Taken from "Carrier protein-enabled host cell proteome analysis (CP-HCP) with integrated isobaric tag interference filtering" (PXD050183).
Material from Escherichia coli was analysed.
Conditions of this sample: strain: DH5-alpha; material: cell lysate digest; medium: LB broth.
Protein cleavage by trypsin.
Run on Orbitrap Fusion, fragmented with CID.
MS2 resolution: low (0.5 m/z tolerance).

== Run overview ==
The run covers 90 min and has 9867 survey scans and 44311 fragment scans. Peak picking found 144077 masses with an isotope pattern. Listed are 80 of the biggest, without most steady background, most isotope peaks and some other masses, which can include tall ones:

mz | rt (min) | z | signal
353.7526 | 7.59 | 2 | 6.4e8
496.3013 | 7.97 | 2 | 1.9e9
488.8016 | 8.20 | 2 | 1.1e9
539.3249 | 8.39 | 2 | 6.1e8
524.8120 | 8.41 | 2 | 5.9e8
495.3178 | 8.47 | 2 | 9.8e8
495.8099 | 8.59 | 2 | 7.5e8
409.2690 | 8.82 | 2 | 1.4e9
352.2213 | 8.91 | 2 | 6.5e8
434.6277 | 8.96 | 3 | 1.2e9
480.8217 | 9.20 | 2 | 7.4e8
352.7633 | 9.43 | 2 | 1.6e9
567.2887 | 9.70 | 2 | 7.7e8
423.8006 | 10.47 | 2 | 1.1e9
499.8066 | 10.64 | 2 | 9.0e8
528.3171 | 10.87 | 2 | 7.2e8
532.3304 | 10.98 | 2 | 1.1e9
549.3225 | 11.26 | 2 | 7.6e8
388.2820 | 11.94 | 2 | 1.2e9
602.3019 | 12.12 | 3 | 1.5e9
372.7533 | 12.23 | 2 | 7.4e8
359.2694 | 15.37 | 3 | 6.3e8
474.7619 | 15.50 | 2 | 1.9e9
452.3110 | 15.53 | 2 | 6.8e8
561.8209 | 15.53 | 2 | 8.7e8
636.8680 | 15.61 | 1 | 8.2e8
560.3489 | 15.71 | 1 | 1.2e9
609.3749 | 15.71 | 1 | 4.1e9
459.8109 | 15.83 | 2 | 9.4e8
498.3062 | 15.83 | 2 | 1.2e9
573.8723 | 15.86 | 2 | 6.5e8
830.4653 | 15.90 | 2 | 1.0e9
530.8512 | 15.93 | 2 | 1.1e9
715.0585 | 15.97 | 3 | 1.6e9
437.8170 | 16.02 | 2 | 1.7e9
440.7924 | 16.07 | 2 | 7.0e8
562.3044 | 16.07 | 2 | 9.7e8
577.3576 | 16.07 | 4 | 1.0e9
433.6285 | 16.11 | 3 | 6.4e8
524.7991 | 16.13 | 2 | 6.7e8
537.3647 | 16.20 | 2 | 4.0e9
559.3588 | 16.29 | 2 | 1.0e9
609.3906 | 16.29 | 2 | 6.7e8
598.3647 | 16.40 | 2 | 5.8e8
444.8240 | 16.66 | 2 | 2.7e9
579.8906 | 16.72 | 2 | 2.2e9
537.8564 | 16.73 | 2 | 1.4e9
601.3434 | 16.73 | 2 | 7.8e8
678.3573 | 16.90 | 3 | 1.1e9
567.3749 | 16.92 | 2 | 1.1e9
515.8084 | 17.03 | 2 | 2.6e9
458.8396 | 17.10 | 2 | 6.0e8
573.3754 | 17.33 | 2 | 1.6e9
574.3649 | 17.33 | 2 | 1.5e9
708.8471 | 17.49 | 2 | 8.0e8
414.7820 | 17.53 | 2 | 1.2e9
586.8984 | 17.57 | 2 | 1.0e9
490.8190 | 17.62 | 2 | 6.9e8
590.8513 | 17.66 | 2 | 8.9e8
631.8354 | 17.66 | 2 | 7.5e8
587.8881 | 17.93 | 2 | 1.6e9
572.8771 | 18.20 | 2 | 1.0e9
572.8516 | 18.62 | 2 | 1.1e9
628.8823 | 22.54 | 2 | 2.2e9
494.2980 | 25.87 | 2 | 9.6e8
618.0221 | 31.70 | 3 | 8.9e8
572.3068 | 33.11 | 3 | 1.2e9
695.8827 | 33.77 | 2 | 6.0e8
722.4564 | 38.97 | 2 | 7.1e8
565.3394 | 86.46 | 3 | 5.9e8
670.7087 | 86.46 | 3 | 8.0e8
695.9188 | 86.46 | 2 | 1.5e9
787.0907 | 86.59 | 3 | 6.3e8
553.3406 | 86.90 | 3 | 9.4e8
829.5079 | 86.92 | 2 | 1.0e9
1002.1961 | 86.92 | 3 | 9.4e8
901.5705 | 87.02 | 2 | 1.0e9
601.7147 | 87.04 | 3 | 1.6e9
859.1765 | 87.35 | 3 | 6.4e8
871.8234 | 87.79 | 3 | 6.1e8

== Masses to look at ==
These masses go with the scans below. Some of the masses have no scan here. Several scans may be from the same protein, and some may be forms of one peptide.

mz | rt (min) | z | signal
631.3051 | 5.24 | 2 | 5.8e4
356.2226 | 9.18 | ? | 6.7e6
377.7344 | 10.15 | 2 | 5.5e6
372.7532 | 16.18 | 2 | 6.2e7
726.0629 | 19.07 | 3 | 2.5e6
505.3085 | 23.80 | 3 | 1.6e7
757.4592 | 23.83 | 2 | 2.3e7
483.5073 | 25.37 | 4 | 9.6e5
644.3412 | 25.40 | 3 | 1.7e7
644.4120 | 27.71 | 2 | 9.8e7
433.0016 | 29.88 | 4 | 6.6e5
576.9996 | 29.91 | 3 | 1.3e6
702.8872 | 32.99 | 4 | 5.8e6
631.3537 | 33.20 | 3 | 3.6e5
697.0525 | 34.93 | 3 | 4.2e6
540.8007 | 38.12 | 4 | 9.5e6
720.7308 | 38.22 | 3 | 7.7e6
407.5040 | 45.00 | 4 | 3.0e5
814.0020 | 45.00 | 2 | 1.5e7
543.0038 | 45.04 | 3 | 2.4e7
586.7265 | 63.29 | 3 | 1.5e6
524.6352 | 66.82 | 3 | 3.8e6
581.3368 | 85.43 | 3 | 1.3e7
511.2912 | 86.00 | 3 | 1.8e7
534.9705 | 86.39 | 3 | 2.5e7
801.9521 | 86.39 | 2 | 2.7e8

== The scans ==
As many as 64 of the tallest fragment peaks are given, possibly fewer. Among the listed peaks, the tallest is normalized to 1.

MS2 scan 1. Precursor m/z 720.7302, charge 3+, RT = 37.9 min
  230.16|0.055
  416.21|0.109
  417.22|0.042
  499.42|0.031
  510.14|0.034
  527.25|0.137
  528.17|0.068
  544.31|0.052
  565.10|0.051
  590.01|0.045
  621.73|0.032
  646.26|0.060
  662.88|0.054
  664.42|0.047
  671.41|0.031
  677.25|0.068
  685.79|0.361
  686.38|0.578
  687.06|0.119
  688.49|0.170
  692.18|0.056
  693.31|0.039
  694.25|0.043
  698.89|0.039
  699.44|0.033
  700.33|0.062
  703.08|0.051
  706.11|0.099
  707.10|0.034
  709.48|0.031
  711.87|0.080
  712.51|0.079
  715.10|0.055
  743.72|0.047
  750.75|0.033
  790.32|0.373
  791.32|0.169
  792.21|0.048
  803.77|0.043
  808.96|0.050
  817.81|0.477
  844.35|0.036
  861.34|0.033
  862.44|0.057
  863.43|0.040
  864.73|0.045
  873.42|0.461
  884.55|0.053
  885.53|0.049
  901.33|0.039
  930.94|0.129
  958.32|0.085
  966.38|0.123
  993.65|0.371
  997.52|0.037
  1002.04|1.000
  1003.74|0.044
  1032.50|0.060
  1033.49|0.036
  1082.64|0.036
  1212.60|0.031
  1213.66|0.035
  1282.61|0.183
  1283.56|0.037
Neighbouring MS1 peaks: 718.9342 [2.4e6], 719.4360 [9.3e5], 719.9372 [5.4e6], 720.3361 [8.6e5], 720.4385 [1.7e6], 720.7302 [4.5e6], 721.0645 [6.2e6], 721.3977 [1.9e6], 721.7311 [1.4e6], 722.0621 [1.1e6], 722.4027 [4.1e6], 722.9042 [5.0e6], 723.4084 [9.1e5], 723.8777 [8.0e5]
Ion assignments:
mz,ion
527.25,y5
884.55,y6
997.52,y7
565.10,y8^2
686.38,y11^2
873.42,y15^2
930.94,y16^2
416.21,b2
544.31,b4
790.32,b6
861.34,b7
1032.50,b9
817.81,b12^2
958.32,b15^2
993.65,b16^2
1282.61,y10-NH3
417.22,b2+i
791.32,b6+i
1033.49,b9+i
1283.56,y10-NH3+i
Suggested sequence: (+229.16)-ADGAMDAGNMLK(+229.16)PALAR, probability 99%
From: Chaperone protein ClpB (clpB, P63285)

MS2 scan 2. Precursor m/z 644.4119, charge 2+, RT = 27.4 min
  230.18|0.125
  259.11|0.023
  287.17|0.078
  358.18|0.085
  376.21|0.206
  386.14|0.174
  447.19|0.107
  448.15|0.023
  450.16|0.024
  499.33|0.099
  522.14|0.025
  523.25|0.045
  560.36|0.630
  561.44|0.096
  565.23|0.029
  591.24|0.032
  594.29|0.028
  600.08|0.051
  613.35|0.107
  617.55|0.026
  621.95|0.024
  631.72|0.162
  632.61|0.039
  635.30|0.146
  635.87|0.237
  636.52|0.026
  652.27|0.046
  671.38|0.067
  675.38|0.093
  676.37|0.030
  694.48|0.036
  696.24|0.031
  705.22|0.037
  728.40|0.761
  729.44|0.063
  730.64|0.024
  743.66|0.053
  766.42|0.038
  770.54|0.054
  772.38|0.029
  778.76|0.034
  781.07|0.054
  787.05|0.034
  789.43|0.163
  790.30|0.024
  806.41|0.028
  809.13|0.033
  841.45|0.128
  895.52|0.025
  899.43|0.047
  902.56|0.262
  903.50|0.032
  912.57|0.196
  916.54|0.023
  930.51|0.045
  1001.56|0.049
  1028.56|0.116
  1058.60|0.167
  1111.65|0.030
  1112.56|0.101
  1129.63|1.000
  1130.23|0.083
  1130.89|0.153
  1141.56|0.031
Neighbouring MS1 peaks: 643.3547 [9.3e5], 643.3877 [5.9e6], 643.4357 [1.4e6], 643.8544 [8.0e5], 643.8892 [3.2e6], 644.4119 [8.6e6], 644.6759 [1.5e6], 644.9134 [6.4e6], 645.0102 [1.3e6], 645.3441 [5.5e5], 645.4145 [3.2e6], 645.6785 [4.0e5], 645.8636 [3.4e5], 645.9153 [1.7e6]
Ion assignments:
mz,ion
376.21,y1
447.19,y2
560.36,y3
675.38,y4
789.43,y5
902.56,y6
1001.56,y7
287.17,b1
386.14,b2
499.33,b3
613.35,b4
728.40,b5
841.45,b6
912.57,b7
772.38,y5-NH3
895.52,b7-NH3
259.11,a1
358.18,a2 or y1-H2O
635.30,precursor-H2O^2
448.15,y2+i
561.44,y3+i
676.37,y4+i
729.44,b5+i
790.30,y5+i
903.50,y6+i
Suggested sequence: (+229.16)-GVLNDLAK(+229.16), probability 98%
From: Chaperone protein ClpB (clpB, P63285) (or a close relative)

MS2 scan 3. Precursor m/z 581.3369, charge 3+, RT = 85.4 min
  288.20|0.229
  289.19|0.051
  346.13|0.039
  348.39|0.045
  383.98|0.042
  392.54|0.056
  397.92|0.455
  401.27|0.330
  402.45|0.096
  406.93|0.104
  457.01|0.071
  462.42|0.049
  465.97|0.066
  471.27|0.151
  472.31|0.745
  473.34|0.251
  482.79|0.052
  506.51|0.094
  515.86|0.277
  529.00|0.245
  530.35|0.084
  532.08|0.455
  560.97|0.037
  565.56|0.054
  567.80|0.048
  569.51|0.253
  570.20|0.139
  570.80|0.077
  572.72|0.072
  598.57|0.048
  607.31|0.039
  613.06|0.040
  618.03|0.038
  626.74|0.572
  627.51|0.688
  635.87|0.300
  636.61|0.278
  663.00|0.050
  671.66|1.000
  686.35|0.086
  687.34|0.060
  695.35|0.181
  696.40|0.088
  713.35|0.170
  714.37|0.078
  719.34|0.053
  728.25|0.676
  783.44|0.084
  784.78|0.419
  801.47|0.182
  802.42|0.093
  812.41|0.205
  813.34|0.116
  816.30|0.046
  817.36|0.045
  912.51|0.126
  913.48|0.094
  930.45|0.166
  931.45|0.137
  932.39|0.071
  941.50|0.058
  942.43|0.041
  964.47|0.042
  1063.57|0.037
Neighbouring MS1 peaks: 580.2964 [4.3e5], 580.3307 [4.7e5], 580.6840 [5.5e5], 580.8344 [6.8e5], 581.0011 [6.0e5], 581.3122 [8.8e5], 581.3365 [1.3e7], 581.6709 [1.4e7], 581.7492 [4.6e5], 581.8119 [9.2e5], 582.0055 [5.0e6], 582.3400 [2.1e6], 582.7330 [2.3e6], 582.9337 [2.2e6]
Ion assignments:
mz,ion
288.20,y2
401.27,y3
472.31,y4
686.35,y6
801.47,y7
930.45,y8
465.97,y8^2
607.31,y11^2
713.35,b5
812.41,b6
406.93,b6^2
941.50,b7
471.27,b7^2
529.00,b8^2
635.87,b10^2
728.25,b12^2
784.78,b13^2
783.44,y7-H2O
912.51,y8-H2O
506.51,y9-H2O^2
695.35,b5-H2O
626.74,b10-H2O^2
671.66,b11^2 or y12^2
402.45,y3+i
473.34,y4+i
696.40,b5-H2O+i
714.37,b5+i
802.42,y7+i
813.34,b6+i
913.48,y8-H2O+i
942.43,b7+i
Suggested sequence: (+229.16)-VAEPSVEDTIAILR, probability 99%
From: Chaperone protein ClpB (clpB, P63285)

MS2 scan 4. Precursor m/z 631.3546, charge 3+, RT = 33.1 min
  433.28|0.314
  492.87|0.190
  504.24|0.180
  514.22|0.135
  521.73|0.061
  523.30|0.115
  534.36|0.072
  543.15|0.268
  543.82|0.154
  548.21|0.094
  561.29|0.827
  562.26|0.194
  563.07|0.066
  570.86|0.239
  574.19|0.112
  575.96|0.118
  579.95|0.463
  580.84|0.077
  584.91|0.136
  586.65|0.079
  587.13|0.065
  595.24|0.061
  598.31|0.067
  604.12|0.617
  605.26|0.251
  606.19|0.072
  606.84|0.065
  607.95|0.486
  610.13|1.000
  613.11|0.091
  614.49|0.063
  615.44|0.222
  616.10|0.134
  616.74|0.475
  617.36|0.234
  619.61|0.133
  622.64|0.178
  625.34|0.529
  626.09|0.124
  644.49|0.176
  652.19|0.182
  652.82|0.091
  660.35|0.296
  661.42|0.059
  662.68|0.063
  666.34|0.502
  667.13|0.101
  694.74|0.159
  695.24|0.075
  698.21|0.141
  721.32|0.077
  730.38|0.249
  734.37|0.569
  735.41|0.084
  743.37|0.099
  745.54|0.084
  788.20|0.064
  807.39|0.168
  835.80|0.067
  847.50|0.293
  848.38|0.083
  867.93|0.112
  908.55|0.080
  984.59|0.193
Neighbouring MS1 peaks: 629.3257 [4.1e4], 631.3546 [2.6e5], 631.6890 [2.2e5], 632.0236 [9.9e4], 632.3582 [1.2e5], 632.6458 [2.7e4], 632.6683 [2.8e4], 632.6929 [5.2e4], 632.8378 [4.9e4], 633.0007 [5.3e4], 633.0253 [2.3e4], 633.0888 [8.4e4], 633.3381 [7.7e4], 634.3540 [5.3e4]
Ion assignments:
mz,ion
433.28,y2
504.24,y3
561.29,y4
660.35,y5
807.39,y6
908.55,y7
523.30,y8^2
579.95,y9^2
644.49,y10^2
734.37,b4
847.50,b5
984.59,b6
492.87,b6^2
616.74,b8^2
666.34,b9^2
694.74,b10^2
730.38,b11^2
534.36,b7-H2O^2
607.95,b8-H2O^2
721.32,b11-H2O^2
625.34,precursor-H2O^3
562.26,y4+i
661.42,y5+i
735.41,b4+i
848.38,b5+i
Suggested sequence: (+229.16)-FIDELHTM(+15.99)VGAGK(+229.16), probability 99%
From: Chaperone protein ClpB (clpB, P63285)

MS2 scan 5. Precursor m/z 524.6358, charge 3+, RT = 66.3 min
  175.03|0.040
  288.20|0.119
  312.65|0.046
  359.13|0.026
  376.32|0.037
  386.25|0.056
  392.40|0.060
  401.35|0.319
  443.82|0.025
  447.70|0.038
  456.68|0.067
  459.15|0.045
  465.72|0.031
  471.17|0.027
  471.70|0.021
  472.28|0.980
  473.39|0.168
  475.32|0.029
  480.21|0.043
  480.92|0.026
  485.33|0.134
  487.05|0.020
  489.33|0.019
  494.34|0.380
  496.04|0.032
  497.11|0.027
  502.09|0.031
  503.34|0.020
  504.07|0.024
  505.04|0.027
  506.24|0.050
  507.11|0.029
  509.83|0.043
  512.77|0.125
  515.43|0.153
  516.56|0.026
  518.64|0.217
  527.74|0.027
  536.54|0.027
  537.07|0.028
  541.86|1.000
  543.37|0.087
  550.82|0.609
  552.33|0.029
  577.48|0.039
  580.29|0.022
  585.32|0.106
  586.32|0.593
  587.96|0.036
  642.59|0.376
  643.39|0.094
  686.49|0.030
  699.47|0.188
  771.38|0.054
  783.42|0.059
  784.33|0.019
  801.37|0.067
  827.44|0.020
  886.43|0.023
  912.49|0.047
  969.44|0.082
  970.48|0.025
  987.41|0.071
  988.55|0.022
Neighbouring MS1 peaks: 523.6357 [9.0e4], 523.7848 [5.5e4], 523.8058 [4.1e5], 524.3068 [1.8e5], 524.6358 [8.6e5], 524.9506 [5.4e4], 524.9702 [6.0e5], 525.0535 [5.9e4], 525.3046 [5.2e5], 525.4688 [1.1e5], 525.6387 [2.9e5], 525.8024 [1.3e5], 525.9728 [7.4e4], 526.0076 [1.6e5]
Compared with scan 3, this peptide measures about 170.10 Da lighter. The peaks in common include scan 3's y2, y4, y6, y7 and y8^2. Moved by the same mass, divided by the ion's charge: that scan's b5 to 543.37 (b3 here), b7 to 771.38 (b5 here), b8^2 to 443.82 (b6^2 here), b10^2 to 550.82 (b8^2 here), b13^2 to 699.47 (b11^2 here).
Ion assignments:
mz,ion
175.03,y1
288.20,y2
472.28,y4
585.32,y5
686.49,y6
801.37,y7
465.72,y8^2
359.13,b1
543.37,b3
771.38,b5
886.43,b6
443.82,b6^2
987.41,b7
494.34,b7^2
550.82,b8^2
586.32,b9^2
699.47,b11^2
969.44,b7-H2O
485.33,b7-H2O^2
541.86,b8-H2O^2
401.35,y3 or y7^2
515.43,y9^2 or a3
642.59,b10^2 or b4
518.64,precursor-H2O^3
473.39,y4+i
970.48,b7-H2O+i
988.55,b7+i
Suggested sequence: (+229.16)-EPSVEDTIAILR, probability 99%
From: Chaperone protein ClpB (clpB, P63285)

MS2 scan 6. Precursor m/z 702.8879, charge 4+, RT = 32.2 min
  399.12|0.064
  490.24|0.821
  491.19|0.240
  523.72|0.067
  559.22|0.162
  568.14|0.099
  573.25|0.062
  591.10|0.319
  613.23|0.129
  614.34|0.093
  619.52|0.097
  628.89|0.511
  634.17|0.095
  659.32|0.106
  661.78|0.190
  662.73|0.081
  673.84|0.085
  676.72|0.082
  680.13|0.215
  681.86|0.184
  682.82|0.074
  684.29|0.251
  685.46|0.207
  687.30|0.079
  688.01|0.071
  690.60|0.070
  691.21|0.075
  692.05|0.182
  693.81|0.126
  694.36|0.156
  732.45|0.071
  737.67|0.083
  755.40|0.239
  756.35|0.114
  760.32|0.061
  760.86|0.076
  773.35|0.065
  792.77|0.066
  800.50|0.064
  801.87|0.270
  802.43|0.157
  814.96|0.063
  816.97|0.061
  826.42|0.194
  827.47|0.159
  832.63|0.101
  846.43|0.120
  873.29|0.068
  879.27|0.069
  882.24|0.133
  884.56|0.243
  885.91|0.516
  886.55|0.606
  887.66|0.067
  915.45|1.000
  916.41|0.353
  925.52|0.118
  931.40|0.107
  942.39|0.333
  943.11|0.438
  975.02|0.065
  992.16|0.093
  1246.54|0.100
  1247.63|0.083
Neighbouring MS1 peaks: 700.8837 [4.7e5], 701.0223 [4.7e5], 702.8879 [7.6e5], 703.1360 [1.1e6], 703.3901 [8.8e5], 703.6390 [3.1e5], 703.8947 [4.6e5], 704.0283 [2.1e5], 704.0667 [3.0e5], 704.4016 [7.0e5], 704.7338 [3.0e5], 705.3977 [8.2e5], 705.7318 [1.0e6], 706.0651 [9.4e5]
Ion assignments:
mz,ion
399.12,y3
613.23,y5
684.29,y6
755.40,y7
826.42,y8
925.52,y9
832.63,y16^2
882.24,y17^2
634.17,y18^3
523.72,b6^2
573.25,b7^2
693.81,b9^2
801.87,b11^2
885.91,b13^2
591.10,b13^3
942.39,b14^2
628.89,b14^3
992.16,b15^2
661.78,y13^2 or b15^3
756.35,y7+i
Suggested sequence: (+229.16)-YELHHHVQITDPAIVAAATLSHR, probability 99%
From: Chaperone protein ClpB (clpB, P63285)

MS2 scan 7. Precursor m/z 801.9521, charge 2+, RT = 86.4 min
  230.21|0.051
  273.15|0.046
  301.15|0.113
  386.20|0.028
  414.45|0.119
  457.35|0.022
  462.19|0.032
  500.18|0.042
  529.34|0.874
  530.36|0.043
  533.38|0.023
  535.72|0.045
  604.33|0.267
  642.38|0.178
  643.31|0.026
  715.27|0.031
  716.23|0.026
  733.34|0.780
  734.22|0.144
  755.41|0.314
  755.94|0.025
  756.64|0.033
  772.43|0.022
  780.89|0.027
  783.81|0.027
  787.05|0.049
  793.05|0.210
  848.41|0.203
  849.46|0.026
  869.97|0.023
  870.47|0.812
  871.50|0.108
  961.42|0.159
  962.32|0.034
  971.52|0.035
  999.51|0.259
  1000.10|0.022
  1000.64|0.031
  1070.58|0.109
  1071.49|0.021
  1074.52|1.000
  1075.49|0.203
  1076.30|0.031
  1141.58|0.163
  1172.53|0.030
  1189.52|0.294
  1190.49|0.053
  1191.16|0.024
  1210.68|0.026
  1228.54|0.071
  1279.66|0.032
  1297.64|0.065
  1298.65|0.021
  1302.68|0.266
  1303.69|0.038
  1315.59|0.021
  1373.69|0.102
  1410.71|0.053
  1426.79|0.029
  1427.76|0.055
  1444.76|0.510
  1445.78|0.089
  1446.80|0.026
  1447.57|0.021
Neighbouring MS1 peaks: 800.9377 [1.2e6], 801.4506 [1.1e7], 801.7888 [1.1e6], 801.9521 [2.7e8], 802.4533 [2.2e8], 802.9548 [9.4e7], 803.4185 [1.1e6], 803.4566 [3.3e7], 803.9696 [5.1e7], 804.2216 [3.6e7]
Ion assignments:
mz,ion
462.19,y4
533.38,y5
604.33,y6
733.34,y7
848.41,y8
961.42,y9
1074.52,y10
1189.52,y11
1302.68,y12
301.15,b1
529.34,b3
642.38,b4
755.41,b5
870.47,b6
999.51,b7
1070.58,b8
1141.58,b9
1228.54,b10
1315.59,b11
715.27,y7-H2O
1172.53,y11-NH3
1210.68,b10-H2O
1297.64,b11-H2O
1410.71,b12-H2O
273.15,a1
386.20,a2
971.52,a7
793.05,precursor-H2O^2
530.36,b3+i
643.31,b4+i
734.22,y7+i
849.46,y8+i
871.50,b6+i
962.32,y9+i
1071.49,b8+i
1075.49,y10+i
1190.49,y11+i
1303.69,y12+i
Suggested sequence: (+229.16)-AIDLIDEAASSIR, probability 99%
From: Chaperone protein ClpB (clpB, P63285)

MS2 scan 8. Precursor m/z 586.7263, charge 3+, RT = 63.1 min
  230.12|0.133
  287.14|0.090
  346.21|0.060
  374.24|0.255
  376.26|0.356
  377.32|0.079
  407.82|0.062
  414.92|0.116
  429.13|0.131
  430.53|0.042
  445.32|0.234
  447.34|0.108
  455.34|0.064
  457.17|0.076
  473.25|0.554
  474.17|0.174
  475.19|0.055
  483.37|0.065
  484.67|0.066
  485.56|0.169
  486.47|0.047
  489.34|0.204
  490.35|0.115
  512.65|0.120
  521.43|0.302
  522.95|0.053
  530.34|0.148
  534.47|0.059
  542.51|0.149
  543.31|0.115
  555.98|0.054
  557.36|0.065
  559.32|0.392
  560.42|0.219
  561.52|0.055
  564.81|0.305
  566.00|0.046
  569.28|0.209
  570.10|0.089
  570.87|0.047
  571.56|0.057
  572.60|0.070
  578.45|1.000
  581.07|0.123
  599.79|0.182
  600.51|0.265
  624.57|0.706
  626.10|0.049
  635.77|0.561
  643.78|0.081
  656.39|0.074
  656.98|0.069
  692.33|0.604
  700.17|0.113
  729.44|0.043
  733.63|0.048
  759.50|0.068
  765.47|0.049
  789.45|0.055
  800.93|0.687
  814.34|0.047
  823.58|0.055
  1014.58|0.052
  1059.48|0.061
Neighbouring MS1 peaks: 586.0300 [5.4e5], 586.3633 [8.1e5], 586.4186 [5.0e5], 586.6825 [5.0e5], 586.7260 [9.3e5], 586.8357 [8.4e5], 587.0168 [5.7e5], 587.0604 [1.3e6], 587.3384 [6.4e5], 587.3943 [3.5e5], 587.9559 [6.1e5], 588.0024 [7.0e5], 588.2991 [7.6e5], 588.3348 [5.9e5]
Against scan 2, the neutral mass is about 470.35 Da heavier. Recurring here: that scan's y1, y2 and y5.
Ion assignments:
mz,ion
376.26,y1
447.34,y2
789.45,y5
485.56,b5^2
542.51,b6^2
599.79,b7^2
656.39,b8^2
692.33,b9^2
729.44,a3
429.13,b4^2 or y2-H2O
581.07,precursor-H2O^3
377.32,y1+i
Suggested sequence: (+229.16)-LK(+229.16)GVLNDLAK(+229.16), probability 98%
From: Chaperone protein ClpB (clpB, P63285)

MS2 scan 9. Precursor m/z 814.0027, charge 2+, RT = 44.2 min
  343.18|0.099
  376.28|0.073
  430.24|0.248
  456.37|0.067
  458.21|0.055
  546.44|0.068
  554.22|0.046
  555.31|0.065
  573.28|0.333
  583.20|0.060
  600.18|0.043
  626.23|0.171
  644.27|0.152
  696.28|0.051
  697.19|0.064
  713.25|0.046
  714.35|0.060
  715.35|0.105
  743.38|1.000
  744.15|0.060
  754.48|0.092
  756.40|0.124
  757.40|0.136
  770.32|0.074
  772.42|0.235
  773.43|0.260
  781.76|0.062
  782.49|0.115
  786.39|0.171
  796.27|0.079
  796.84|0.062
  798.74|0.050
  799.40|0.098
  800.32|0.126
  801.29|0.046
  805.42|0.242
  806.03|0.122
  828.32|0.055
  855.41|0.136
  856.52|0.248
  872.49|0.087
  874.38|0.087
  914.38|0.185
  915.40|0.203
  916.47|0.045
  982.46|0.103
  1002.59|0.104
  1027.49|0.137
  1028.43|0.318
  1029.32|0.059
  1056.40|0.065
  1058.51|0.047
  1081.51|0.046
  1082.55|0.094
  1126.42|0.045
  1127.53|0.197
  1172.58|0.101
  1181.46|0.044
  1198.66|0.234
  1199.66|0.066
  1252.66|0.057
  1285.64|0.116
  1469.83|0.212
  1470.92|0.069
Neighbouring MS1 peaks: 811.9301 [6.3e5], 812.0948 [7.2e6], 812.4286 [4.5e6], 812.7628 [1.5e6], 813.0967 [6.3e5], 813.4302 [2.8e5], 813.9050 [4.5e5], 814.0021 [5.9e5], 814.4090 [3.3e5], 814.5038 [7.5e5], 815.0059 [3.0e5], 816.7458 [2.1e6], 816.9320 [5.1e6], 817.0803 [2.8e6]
Ion assignments:
mz,ion
376.28,y1
546.44,y3
772.42,y5
343.18,b1
456.37,b2
756.40,b5
855.41,b6
1081.51,b8
754.48,y5-H2O
982.46,y7-H2O
Suggested sequence: (+229.16)-IINGEVPEGLK(+229.16), probability 90%
From: Chaperone protein ClpB (clpB, P63285)

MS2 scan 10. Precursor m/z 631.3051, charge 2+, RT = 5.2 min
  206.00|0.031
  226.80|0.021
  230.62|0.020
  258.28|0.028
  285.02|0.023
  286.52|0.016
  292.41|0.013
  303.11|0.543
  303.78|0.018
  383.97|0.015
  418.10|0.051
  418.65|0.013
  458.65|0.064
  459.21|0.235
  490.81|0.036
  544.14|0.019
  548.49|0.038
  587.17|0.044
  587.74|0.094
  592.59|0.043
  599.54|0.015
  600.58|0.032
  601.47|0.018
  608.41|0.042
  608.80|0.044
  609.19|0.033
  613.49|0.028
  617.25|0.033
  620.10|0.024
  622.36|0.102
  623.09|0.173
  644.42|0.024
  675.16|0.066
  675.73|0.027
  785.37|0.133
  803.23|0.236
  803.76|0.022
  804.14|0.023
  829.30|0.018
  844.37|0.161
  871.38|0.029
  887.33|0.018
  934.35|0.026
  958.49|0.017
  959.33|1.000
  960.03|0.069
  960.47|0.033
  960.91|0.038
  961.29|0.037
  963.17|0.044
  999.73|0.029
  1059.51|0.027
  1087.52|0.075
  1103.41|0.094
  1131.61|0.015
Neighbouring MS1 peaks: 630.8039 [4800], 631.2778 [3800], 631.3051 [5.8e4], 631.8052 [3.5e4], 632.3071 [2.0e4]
Ion assignments:
mz,ion
303.11,y2
418.10,y3
675.16,y6
803.23,y7
459.21,b2
587.17,b3
644.42,b4
844.37,b6
959.33,b7
1087.52,b8
285.02,y2-H2O
785.37,y7-H2O
1059.51,a8
622.36,precursor-H2O^2
623.09,precursor-NH3^2
Suggested sequence: (+229.16)-NDQGAEDQR, probability 85%
From: Chaperone protein ClpB (clpB, P63285)

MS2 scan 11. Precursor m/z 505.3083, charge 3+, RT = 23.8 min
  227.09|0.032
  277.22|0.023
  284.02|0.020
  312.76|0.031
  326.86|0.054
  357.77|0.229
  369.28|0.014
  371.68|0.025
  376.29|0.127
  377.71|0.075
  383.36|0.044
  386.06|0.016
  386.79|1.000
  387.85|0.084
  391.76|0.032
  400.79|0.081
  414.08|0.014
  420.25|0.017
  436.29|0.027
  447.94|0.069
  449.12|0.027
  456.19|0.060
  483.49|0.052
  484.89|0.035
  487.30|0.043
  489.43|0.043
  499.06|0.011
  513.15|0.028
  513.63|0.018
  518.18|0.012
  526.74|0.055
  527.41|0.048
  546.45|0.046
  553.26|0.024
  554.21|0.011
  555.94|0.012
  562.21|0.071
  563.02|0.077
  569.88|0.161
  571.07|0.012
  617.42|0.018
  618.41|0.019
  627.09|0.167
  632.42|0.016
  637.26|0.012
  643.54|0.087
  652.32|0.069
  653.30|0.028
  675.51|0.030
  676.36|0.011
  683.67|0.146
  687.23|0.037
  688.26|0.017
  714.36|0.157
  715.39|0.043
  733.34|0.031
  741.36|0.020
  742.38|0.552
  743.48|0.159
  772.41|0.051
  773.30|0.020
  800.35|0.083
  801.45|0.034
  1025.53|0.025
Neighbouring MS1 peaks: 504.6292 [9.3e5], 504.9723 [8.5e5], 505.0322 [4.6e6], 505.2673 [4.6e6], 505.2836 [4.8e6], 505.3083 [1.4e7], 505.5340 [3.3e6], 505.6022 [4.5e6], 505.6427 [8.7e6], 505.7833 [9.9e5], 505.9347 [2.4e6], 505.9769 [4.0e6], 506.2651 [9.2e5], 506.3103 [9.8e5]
Against scan 9, this peptide measures about 113.09 Da lighter. Recurring here: scan 9's y1, y3 and y5. Moved by the same mass: that scan's b5 to 643.54 (b4 here), b6 to 742.38 (b5 here).
Ion assignments:
mz,ion
376.29,y1
489.43,y2
546.45,y3
675.51,y4
772.41,y5
386.79,y5^2
436.29,y6^2
643.54,b4
742.38,b5
484.89,b7^2
1025.53,b8
569.88,b9^2
676.36,y4+i
743.48,b5+i
773.30,y5+i
Suggested sequence: (+229.16)-INGEVPEGLK(+229.16), probability 99%
From: Chaperone protein ClpB (clpB, P63285)

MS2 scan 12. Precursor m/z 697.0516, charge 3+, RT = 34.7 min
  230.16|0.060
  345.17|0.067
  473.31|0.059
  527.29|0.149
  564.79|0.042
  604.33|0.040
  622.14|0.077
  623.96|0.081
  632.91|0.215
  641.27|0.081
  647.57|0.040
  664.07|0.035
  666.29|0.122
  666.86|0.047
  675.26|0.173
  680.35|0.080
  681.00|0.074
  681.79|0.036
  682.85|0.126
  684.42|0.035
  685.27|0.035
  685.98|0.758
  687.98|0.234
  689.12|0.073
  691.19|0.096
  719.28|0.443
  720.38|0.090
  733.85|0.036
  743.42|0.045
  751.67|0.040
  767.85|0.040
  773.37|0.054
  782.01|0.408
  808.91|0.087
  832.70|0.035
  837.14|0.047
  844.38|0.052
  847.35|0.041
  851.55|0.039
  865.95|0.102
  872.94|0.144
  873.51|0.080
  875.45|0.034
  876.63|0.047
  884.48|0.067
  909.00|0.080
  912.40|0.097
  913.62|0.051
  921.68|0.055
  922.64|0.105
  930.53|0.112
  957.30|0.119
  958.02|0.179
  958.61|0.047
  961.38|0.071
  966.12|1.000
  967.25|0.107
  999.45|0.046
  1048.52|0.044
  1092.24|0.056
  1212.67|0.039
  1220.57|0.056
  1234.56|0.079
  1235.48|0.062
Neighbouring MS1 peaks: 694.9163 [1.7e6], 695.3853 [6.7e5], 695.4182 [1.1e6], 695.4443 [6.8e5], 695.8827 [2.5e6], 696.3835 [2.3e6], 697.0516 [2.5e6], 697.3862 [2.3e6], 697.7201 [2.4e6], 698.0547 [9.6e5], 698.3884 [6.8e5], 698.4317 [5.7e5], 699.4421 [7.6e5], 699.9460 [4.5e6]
Compared with scan 1, the neutral mass is about 71.04 Da lighter. The peaks in common include that scan's y5, y6, y8^2, y11^2 and y15^2. Shifted by that mass, divided by the ion's charge: that scan's b2 to 345.17 (b1 here), b4 to 473.31 (b3 here), b6 to 719.28 (b5 here), b9 to 961.38 (b8 here), b12^2 to 782.01 (b11^2 here).
Ion assignments:
mz,ion
527.29,y5
884.48,y6
564.79,y8^2
622.14,y9^2
685.98,y11^2
743.42,y12^2
808.91,y13^2
844.38,y14^2
872.94,y15^2
345.17,b1
473.31,b3
604.33,b4
719.28,b5
847.35,b7
961.38,b8
782.01,b11^2
865.95,b13^2
922.64,b14^2
958.02,b15^2
720.38,b5+i
Suggested sequence: (+229.16)-DGAMDAGNMLK(+229.16)PALAR, probability 99%
From: Chaperone protein ClpB (clpB, P63285)

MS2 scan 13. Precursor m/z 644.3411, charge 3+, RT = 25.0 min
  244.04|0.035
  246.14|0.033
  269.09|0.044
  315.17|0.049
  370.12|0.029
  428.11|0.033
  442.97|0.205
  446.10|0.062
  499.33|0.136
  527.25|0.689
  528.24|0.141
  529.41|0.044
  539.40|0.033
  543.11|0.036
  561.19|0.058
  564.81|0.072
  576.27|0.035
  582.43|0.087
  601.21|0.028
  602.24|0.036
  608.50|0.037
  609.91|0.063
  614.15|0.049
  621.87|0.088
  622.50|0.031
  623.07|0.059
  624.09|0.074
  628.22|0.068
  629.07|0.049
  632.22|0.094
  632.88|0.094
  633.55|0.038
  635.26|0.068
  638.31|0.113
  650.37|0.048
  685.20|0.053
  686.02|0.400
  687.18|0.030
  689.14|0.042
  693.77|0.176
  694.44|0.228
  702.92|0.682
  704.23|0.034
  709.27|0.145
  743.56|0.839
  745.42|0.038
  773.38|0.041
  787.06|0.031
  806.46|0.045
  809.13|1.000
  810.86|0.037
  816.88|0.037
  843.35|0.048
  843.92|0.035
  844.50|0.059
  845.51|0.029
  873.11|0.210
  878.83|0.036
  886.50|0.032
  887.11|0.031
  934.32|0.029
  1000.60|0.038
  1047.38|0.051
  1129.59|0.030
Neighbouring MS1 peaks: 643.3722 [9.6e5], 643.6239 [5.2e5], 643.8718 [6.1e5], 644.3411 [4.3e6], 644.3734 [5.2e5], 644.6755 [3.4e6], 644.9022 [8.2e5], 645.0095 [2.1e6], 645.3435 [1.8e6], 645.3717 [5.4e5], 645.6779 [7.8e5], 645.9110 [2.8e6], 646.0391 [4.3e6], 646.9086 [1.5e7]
Relative to scan 1, this peptide measures about 229.17 Da lighter. The peaks in common include scan 1's y5, y8^2, y11^2 and y15^2. Moved by the same mass, divided by the ion's charge: that scan's b4 to 315.17, b6 to 561.19, b7 to 632.22, b12^2 to 702.92, b15^2 to 843.35.
Ion assignments:
mz,ion
246.14,y2
527.25,y5
442.97,y6^2
499.33,y7^2
564.81,y8^2
621.87,y9^2
650.37,y10^2
686.02,y11^2
743.56,y12^2
809.13,y13^2
844.50,y14^2
873.11,y15^2
582.43,y15^3
244.04,b3
315.17,b4
446.10,b5
561.19,b6
632.22,b7
689.14,b8
934.32,b10
1047.38,b11
702.92,b12^2
787.06,b14^2
843.35,b15^2
428.11,b5-H2O
543.11,b6-H2O
614.15,b7-H2O
693.77,b12-H2O^2
638.31,precursor-H2O^3
528.24,y5+i
Suggested sequence: ADGAMDAGNMLK(+229.16)PALAR, probability 99%
From: Chaperone protein ClpB (clpB, P63285)

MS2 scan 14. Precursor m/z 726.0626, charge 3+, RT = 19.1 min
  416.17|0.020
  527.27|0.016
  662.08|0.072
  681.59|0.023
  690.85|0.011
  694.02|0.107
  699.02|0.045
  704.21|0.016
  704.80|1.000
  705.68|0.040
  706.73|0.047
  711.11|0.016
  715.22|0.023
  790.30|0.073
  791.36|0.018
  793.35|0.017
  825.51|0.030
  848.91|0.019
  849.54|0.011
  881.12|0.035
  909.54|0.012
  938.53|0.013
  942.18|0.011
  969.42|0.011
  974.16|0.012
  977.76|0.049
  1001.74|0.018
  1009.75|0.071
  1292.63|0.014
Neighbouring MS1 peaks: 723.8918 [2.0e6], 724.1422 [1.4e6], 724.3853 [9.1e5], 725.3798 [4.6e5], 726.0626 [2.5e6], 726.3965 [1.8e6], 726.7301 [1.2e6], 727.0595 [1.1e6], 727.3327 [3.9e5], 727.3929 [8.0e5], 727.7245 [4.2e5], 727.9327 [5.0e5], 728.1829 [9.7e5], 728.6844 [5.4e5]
Compared with scan 1, the neutral mass is about 16.00 Da heavier. The peaks in common include scan 1's b2 and b6. Shifted by that mass, divided by the ion's charge: that scan's b12^2 to 825.51, y11^2 to 694.02, y15^2 to 881.12.
Ion assignments:
mz,ion
694.02,y11^2
881.12,y15^2
416.17,b2
790.30,b6
825.51,b12^2
791.36,b6+i
Suggested sequence: (+229.16)-ADGAMDAGNM(+15.99)LK(+229.16)PALAR, probability 85%
From: Chaperone protein ClpB (clpB, P63285)

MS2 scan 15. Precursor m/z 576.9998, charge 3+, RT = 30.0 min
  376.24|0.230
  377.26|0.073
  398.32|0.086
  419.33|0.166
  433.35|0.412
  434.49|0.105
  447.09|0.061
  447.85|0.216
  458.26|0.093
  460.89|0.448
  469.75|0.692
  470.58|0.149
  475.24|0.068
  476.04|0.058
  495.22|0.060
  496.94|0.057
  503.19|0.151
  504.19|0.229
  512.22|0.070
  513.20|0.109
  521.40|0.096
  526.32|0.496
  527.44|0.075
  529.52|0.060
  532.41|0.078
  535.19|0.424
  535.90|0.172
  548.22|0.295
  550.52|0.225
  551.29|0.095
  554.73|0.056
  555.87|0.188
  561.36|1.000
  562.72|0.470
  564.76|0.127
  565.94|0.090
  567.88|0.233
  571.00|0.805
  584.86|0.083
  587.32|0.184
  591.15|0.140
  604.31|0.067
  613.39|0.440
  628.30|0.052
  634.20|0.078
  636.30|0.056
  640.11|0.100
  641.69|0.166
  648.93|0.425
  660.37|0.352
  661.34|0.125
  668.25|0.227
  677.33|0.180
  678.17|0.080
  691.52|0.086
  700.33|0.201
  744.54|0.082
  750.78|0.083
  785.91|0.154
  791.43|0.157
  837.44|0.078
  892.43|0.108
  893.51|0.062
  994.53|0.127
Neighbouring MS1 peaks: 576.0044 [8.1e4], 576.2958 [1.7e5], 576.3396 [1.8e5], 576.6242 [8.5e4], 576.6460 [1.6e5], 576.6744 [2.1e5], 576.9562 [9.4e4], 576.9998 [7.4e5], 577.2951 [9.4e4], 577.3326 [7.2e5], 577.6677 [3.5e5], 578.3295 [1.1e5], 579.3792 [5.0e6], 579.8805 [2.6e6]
Against scan 4, the neutral mass is about 163.06 Da lighter. The peaks in common include scan 4's y2, y3, y4 and y5. Moved by the same mass, divided by the ion's charge: that scan's b8^2 to 535.19 (b7^2 here), b9^2 to 584.86 (b8^2 here), b10^2 to 613.39 (b9^2 here), b11^2 to 648.93 (b10^2 here).
Ion assignments:
mz,ion
376.24,y1
433.35,y2
504.19,y3
561.36,y4
660.37,y5
791.43,y6
892.43,y7
636.30,y10^2
458.26,b2
587.32,b3
700.33,b4
837.44,b5
419.33,b5^2
469.75,b6^2
535.19,b7^2
584.86,b8^2
613.39,b9^2
648.93,b10^2
677.33,b11^2
460.89,b6-H2O^2
526.32,b7-H2O^2
604.31,b9-H2O^2
571.00,precursor-H2O^3
377.26,y1+i
434.49,y2+i
661.34,y5+i
893.51,y7+i
Suggested sequence: (+229.16)-IDELHTMVGAGK(+229.16), probability 99%
From: Chaperone protein ClpB (clpB, P63285)

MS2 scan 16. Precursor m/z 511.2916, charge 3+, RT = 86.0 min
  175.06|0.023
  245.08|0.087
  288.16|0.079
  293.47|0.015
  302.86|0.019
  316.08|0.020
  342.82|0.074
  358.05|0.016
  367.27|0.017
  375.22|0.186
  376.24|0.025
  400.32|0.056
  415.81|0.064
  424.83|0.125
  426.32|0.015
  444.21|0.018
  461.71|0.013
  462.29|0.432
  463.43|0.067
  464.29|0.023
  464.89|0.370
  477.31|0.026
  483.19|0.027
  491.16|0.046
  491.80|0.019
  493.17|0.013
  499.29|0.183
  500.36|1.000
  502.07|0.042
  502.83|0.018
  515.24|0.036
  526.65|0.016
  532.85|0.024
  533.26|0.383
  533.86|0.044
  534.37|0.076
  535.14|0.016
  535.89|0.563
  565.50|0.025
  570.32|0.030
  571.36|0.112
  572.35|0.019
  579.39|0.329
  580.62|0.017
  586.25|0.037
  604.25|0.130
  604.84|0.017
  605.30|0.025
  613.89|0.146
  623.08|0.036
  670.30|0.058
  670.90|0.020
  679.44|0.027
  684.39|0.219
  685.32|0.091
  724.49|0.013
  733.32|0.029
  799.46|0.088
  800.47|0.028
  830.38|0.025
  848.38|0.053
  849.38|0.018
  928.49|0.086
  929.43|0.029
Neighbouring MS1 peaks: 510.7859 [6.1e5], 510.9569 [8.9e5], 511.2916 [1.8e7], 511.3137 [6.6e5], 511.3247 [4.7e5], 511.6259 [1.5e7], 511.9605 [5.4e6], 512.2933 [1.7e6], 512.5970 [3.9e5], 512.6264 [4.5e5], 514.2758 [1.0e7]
Compared with scan 7, this peptide measures about 71.04 Da lighter. Recurring here: scan 7's y4, y5, y6, y7 and y8. Shifted by that mass: that scan's b4 to 571.36 (b3 here), b5 to 684.39 (b4 here), b6 to 799.46 (b5 here), b7 to 928.49 (b6 here).
Ion assignments:
mz,ion
175.06,y1
288.16,y2
375.22,y3
462.29,y4
533.26,y5
604.25,y6
733.32,y7
848.38,y8
424.83,y8^2
571.36,b3
684.39,b4
799.46,b5
928.49,b6
464.89,b6^2
500.36,b7^2
535.89,b8^2
579.39,b9^2
679.44,b11^2
515.24,y5-H2O
830.38,y8-H2O
570.32,b9-H2O^2
613.89,b10-H2O^2
670.30,b11-H2O^2
376.24,y3+i
463.43,y4+i
572.35,b3+i
685.32,b4+i
800.47,b5+i
849.38,y8+i
929.43,b6+i
Suggested sequence: (+229.16)-IDLIDEAASSIR, probability 99%
From: Chaperone protein ClpB (clpB, P63285)

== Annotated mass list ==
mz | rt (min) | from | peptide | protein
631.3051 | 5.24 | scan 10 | (+229.16)-NDQGAEDQR | clpB
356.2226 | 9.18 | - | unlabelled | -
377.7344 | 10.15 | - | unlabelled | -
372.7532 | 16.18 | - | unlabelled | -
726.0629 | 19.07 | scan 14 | (+229.16)-ADGAMDAGNM(+15.99)LK(+229.16)PALAR | clpB
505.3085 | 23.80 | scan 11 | (+229.16)-INGEVPEGLK(+229.16) | clpB
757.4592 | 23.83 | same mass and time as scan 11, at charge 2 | (+229.16)-INGEVPEGLK(+229.16) | clpB
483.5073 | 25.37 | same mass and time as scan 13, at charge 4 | ADGAMDAGNMLK(+229.16)PALAR | clpB
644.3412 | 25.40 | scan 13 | ADGAMDAGNMLK(+229.16)PALAR | clpB
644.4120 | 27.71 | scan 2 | (+229.16)-GVLNDLAK(+229.16) | clpB (or a close relative)
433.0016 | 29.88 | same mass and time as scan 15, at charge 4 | (+229.16)-IDELHTMVGAGK(+229.16) | clpB
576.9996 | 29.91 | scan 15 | (+229.16)-IDELHTMVGAGK(+229.16) | clpB
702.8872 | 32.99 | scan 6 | (+229.16)-YELHHHVQITDPAIVAAATLSHR | clpB
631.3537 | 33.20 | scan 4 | (+229.16)-FIDELHTM(+15.99)VGAGK(+229.16) | clpB
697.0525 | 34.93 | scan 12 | (+229.16)-DGAMDAGNMLK(+229.16)PALAR | clpB
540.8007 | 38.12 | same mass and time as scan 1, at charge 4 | (+229.16)-ADGAMDAGNMLK(+229.16)PALAR | clpB
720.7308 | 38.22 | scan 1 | (+229.16)-ADGAMDAGNMLK(+229.16)PALAR | clpB
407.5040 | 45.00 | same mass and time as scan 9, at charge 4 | (+229.16)-IINGEVPEGLK(+229.16) | clpB
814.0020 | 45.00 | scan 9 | (+229.16)-IINGEVPEGLK(+229.16) | clpB
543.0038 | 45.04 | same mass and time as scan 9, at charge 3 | (+229.16)-IINGEVPEGLK(+229.16) | clpB
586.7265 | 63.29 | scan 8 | (+229.16)-LK(+229.16)GVLNDLAK(+229.16) | clpB
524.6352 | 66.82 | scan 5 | (+229.16)-EPSVEDTIAILR | clpB
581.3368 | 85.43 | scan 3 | (+229.16)-VAEPSVEDTIAILR | clpB
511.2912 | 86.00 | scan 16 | (+229.16)-IDLIDEAASSIR | clpB
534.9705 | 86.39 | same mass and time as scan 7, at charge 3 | (+229.16)-AIDLIDEAASSIR | clpB
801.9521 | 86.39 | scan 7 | (+229.16)-AIDLIDEAASSIR | clpB

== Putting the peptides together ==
- Scans 1, 2, 3, 4, 5, 6, 7, 8, 9, 10, 11, 12, 13, 14, 15 and 16: 14 peptides of Chaperone protein ClpB (clpB, P63285). These scans cover residues 150-158, 223-233, 259-268, 276-305, 338-351, 357-379 and 390-402 of its 857 residues. 1 of the peptides could also come from a close relative.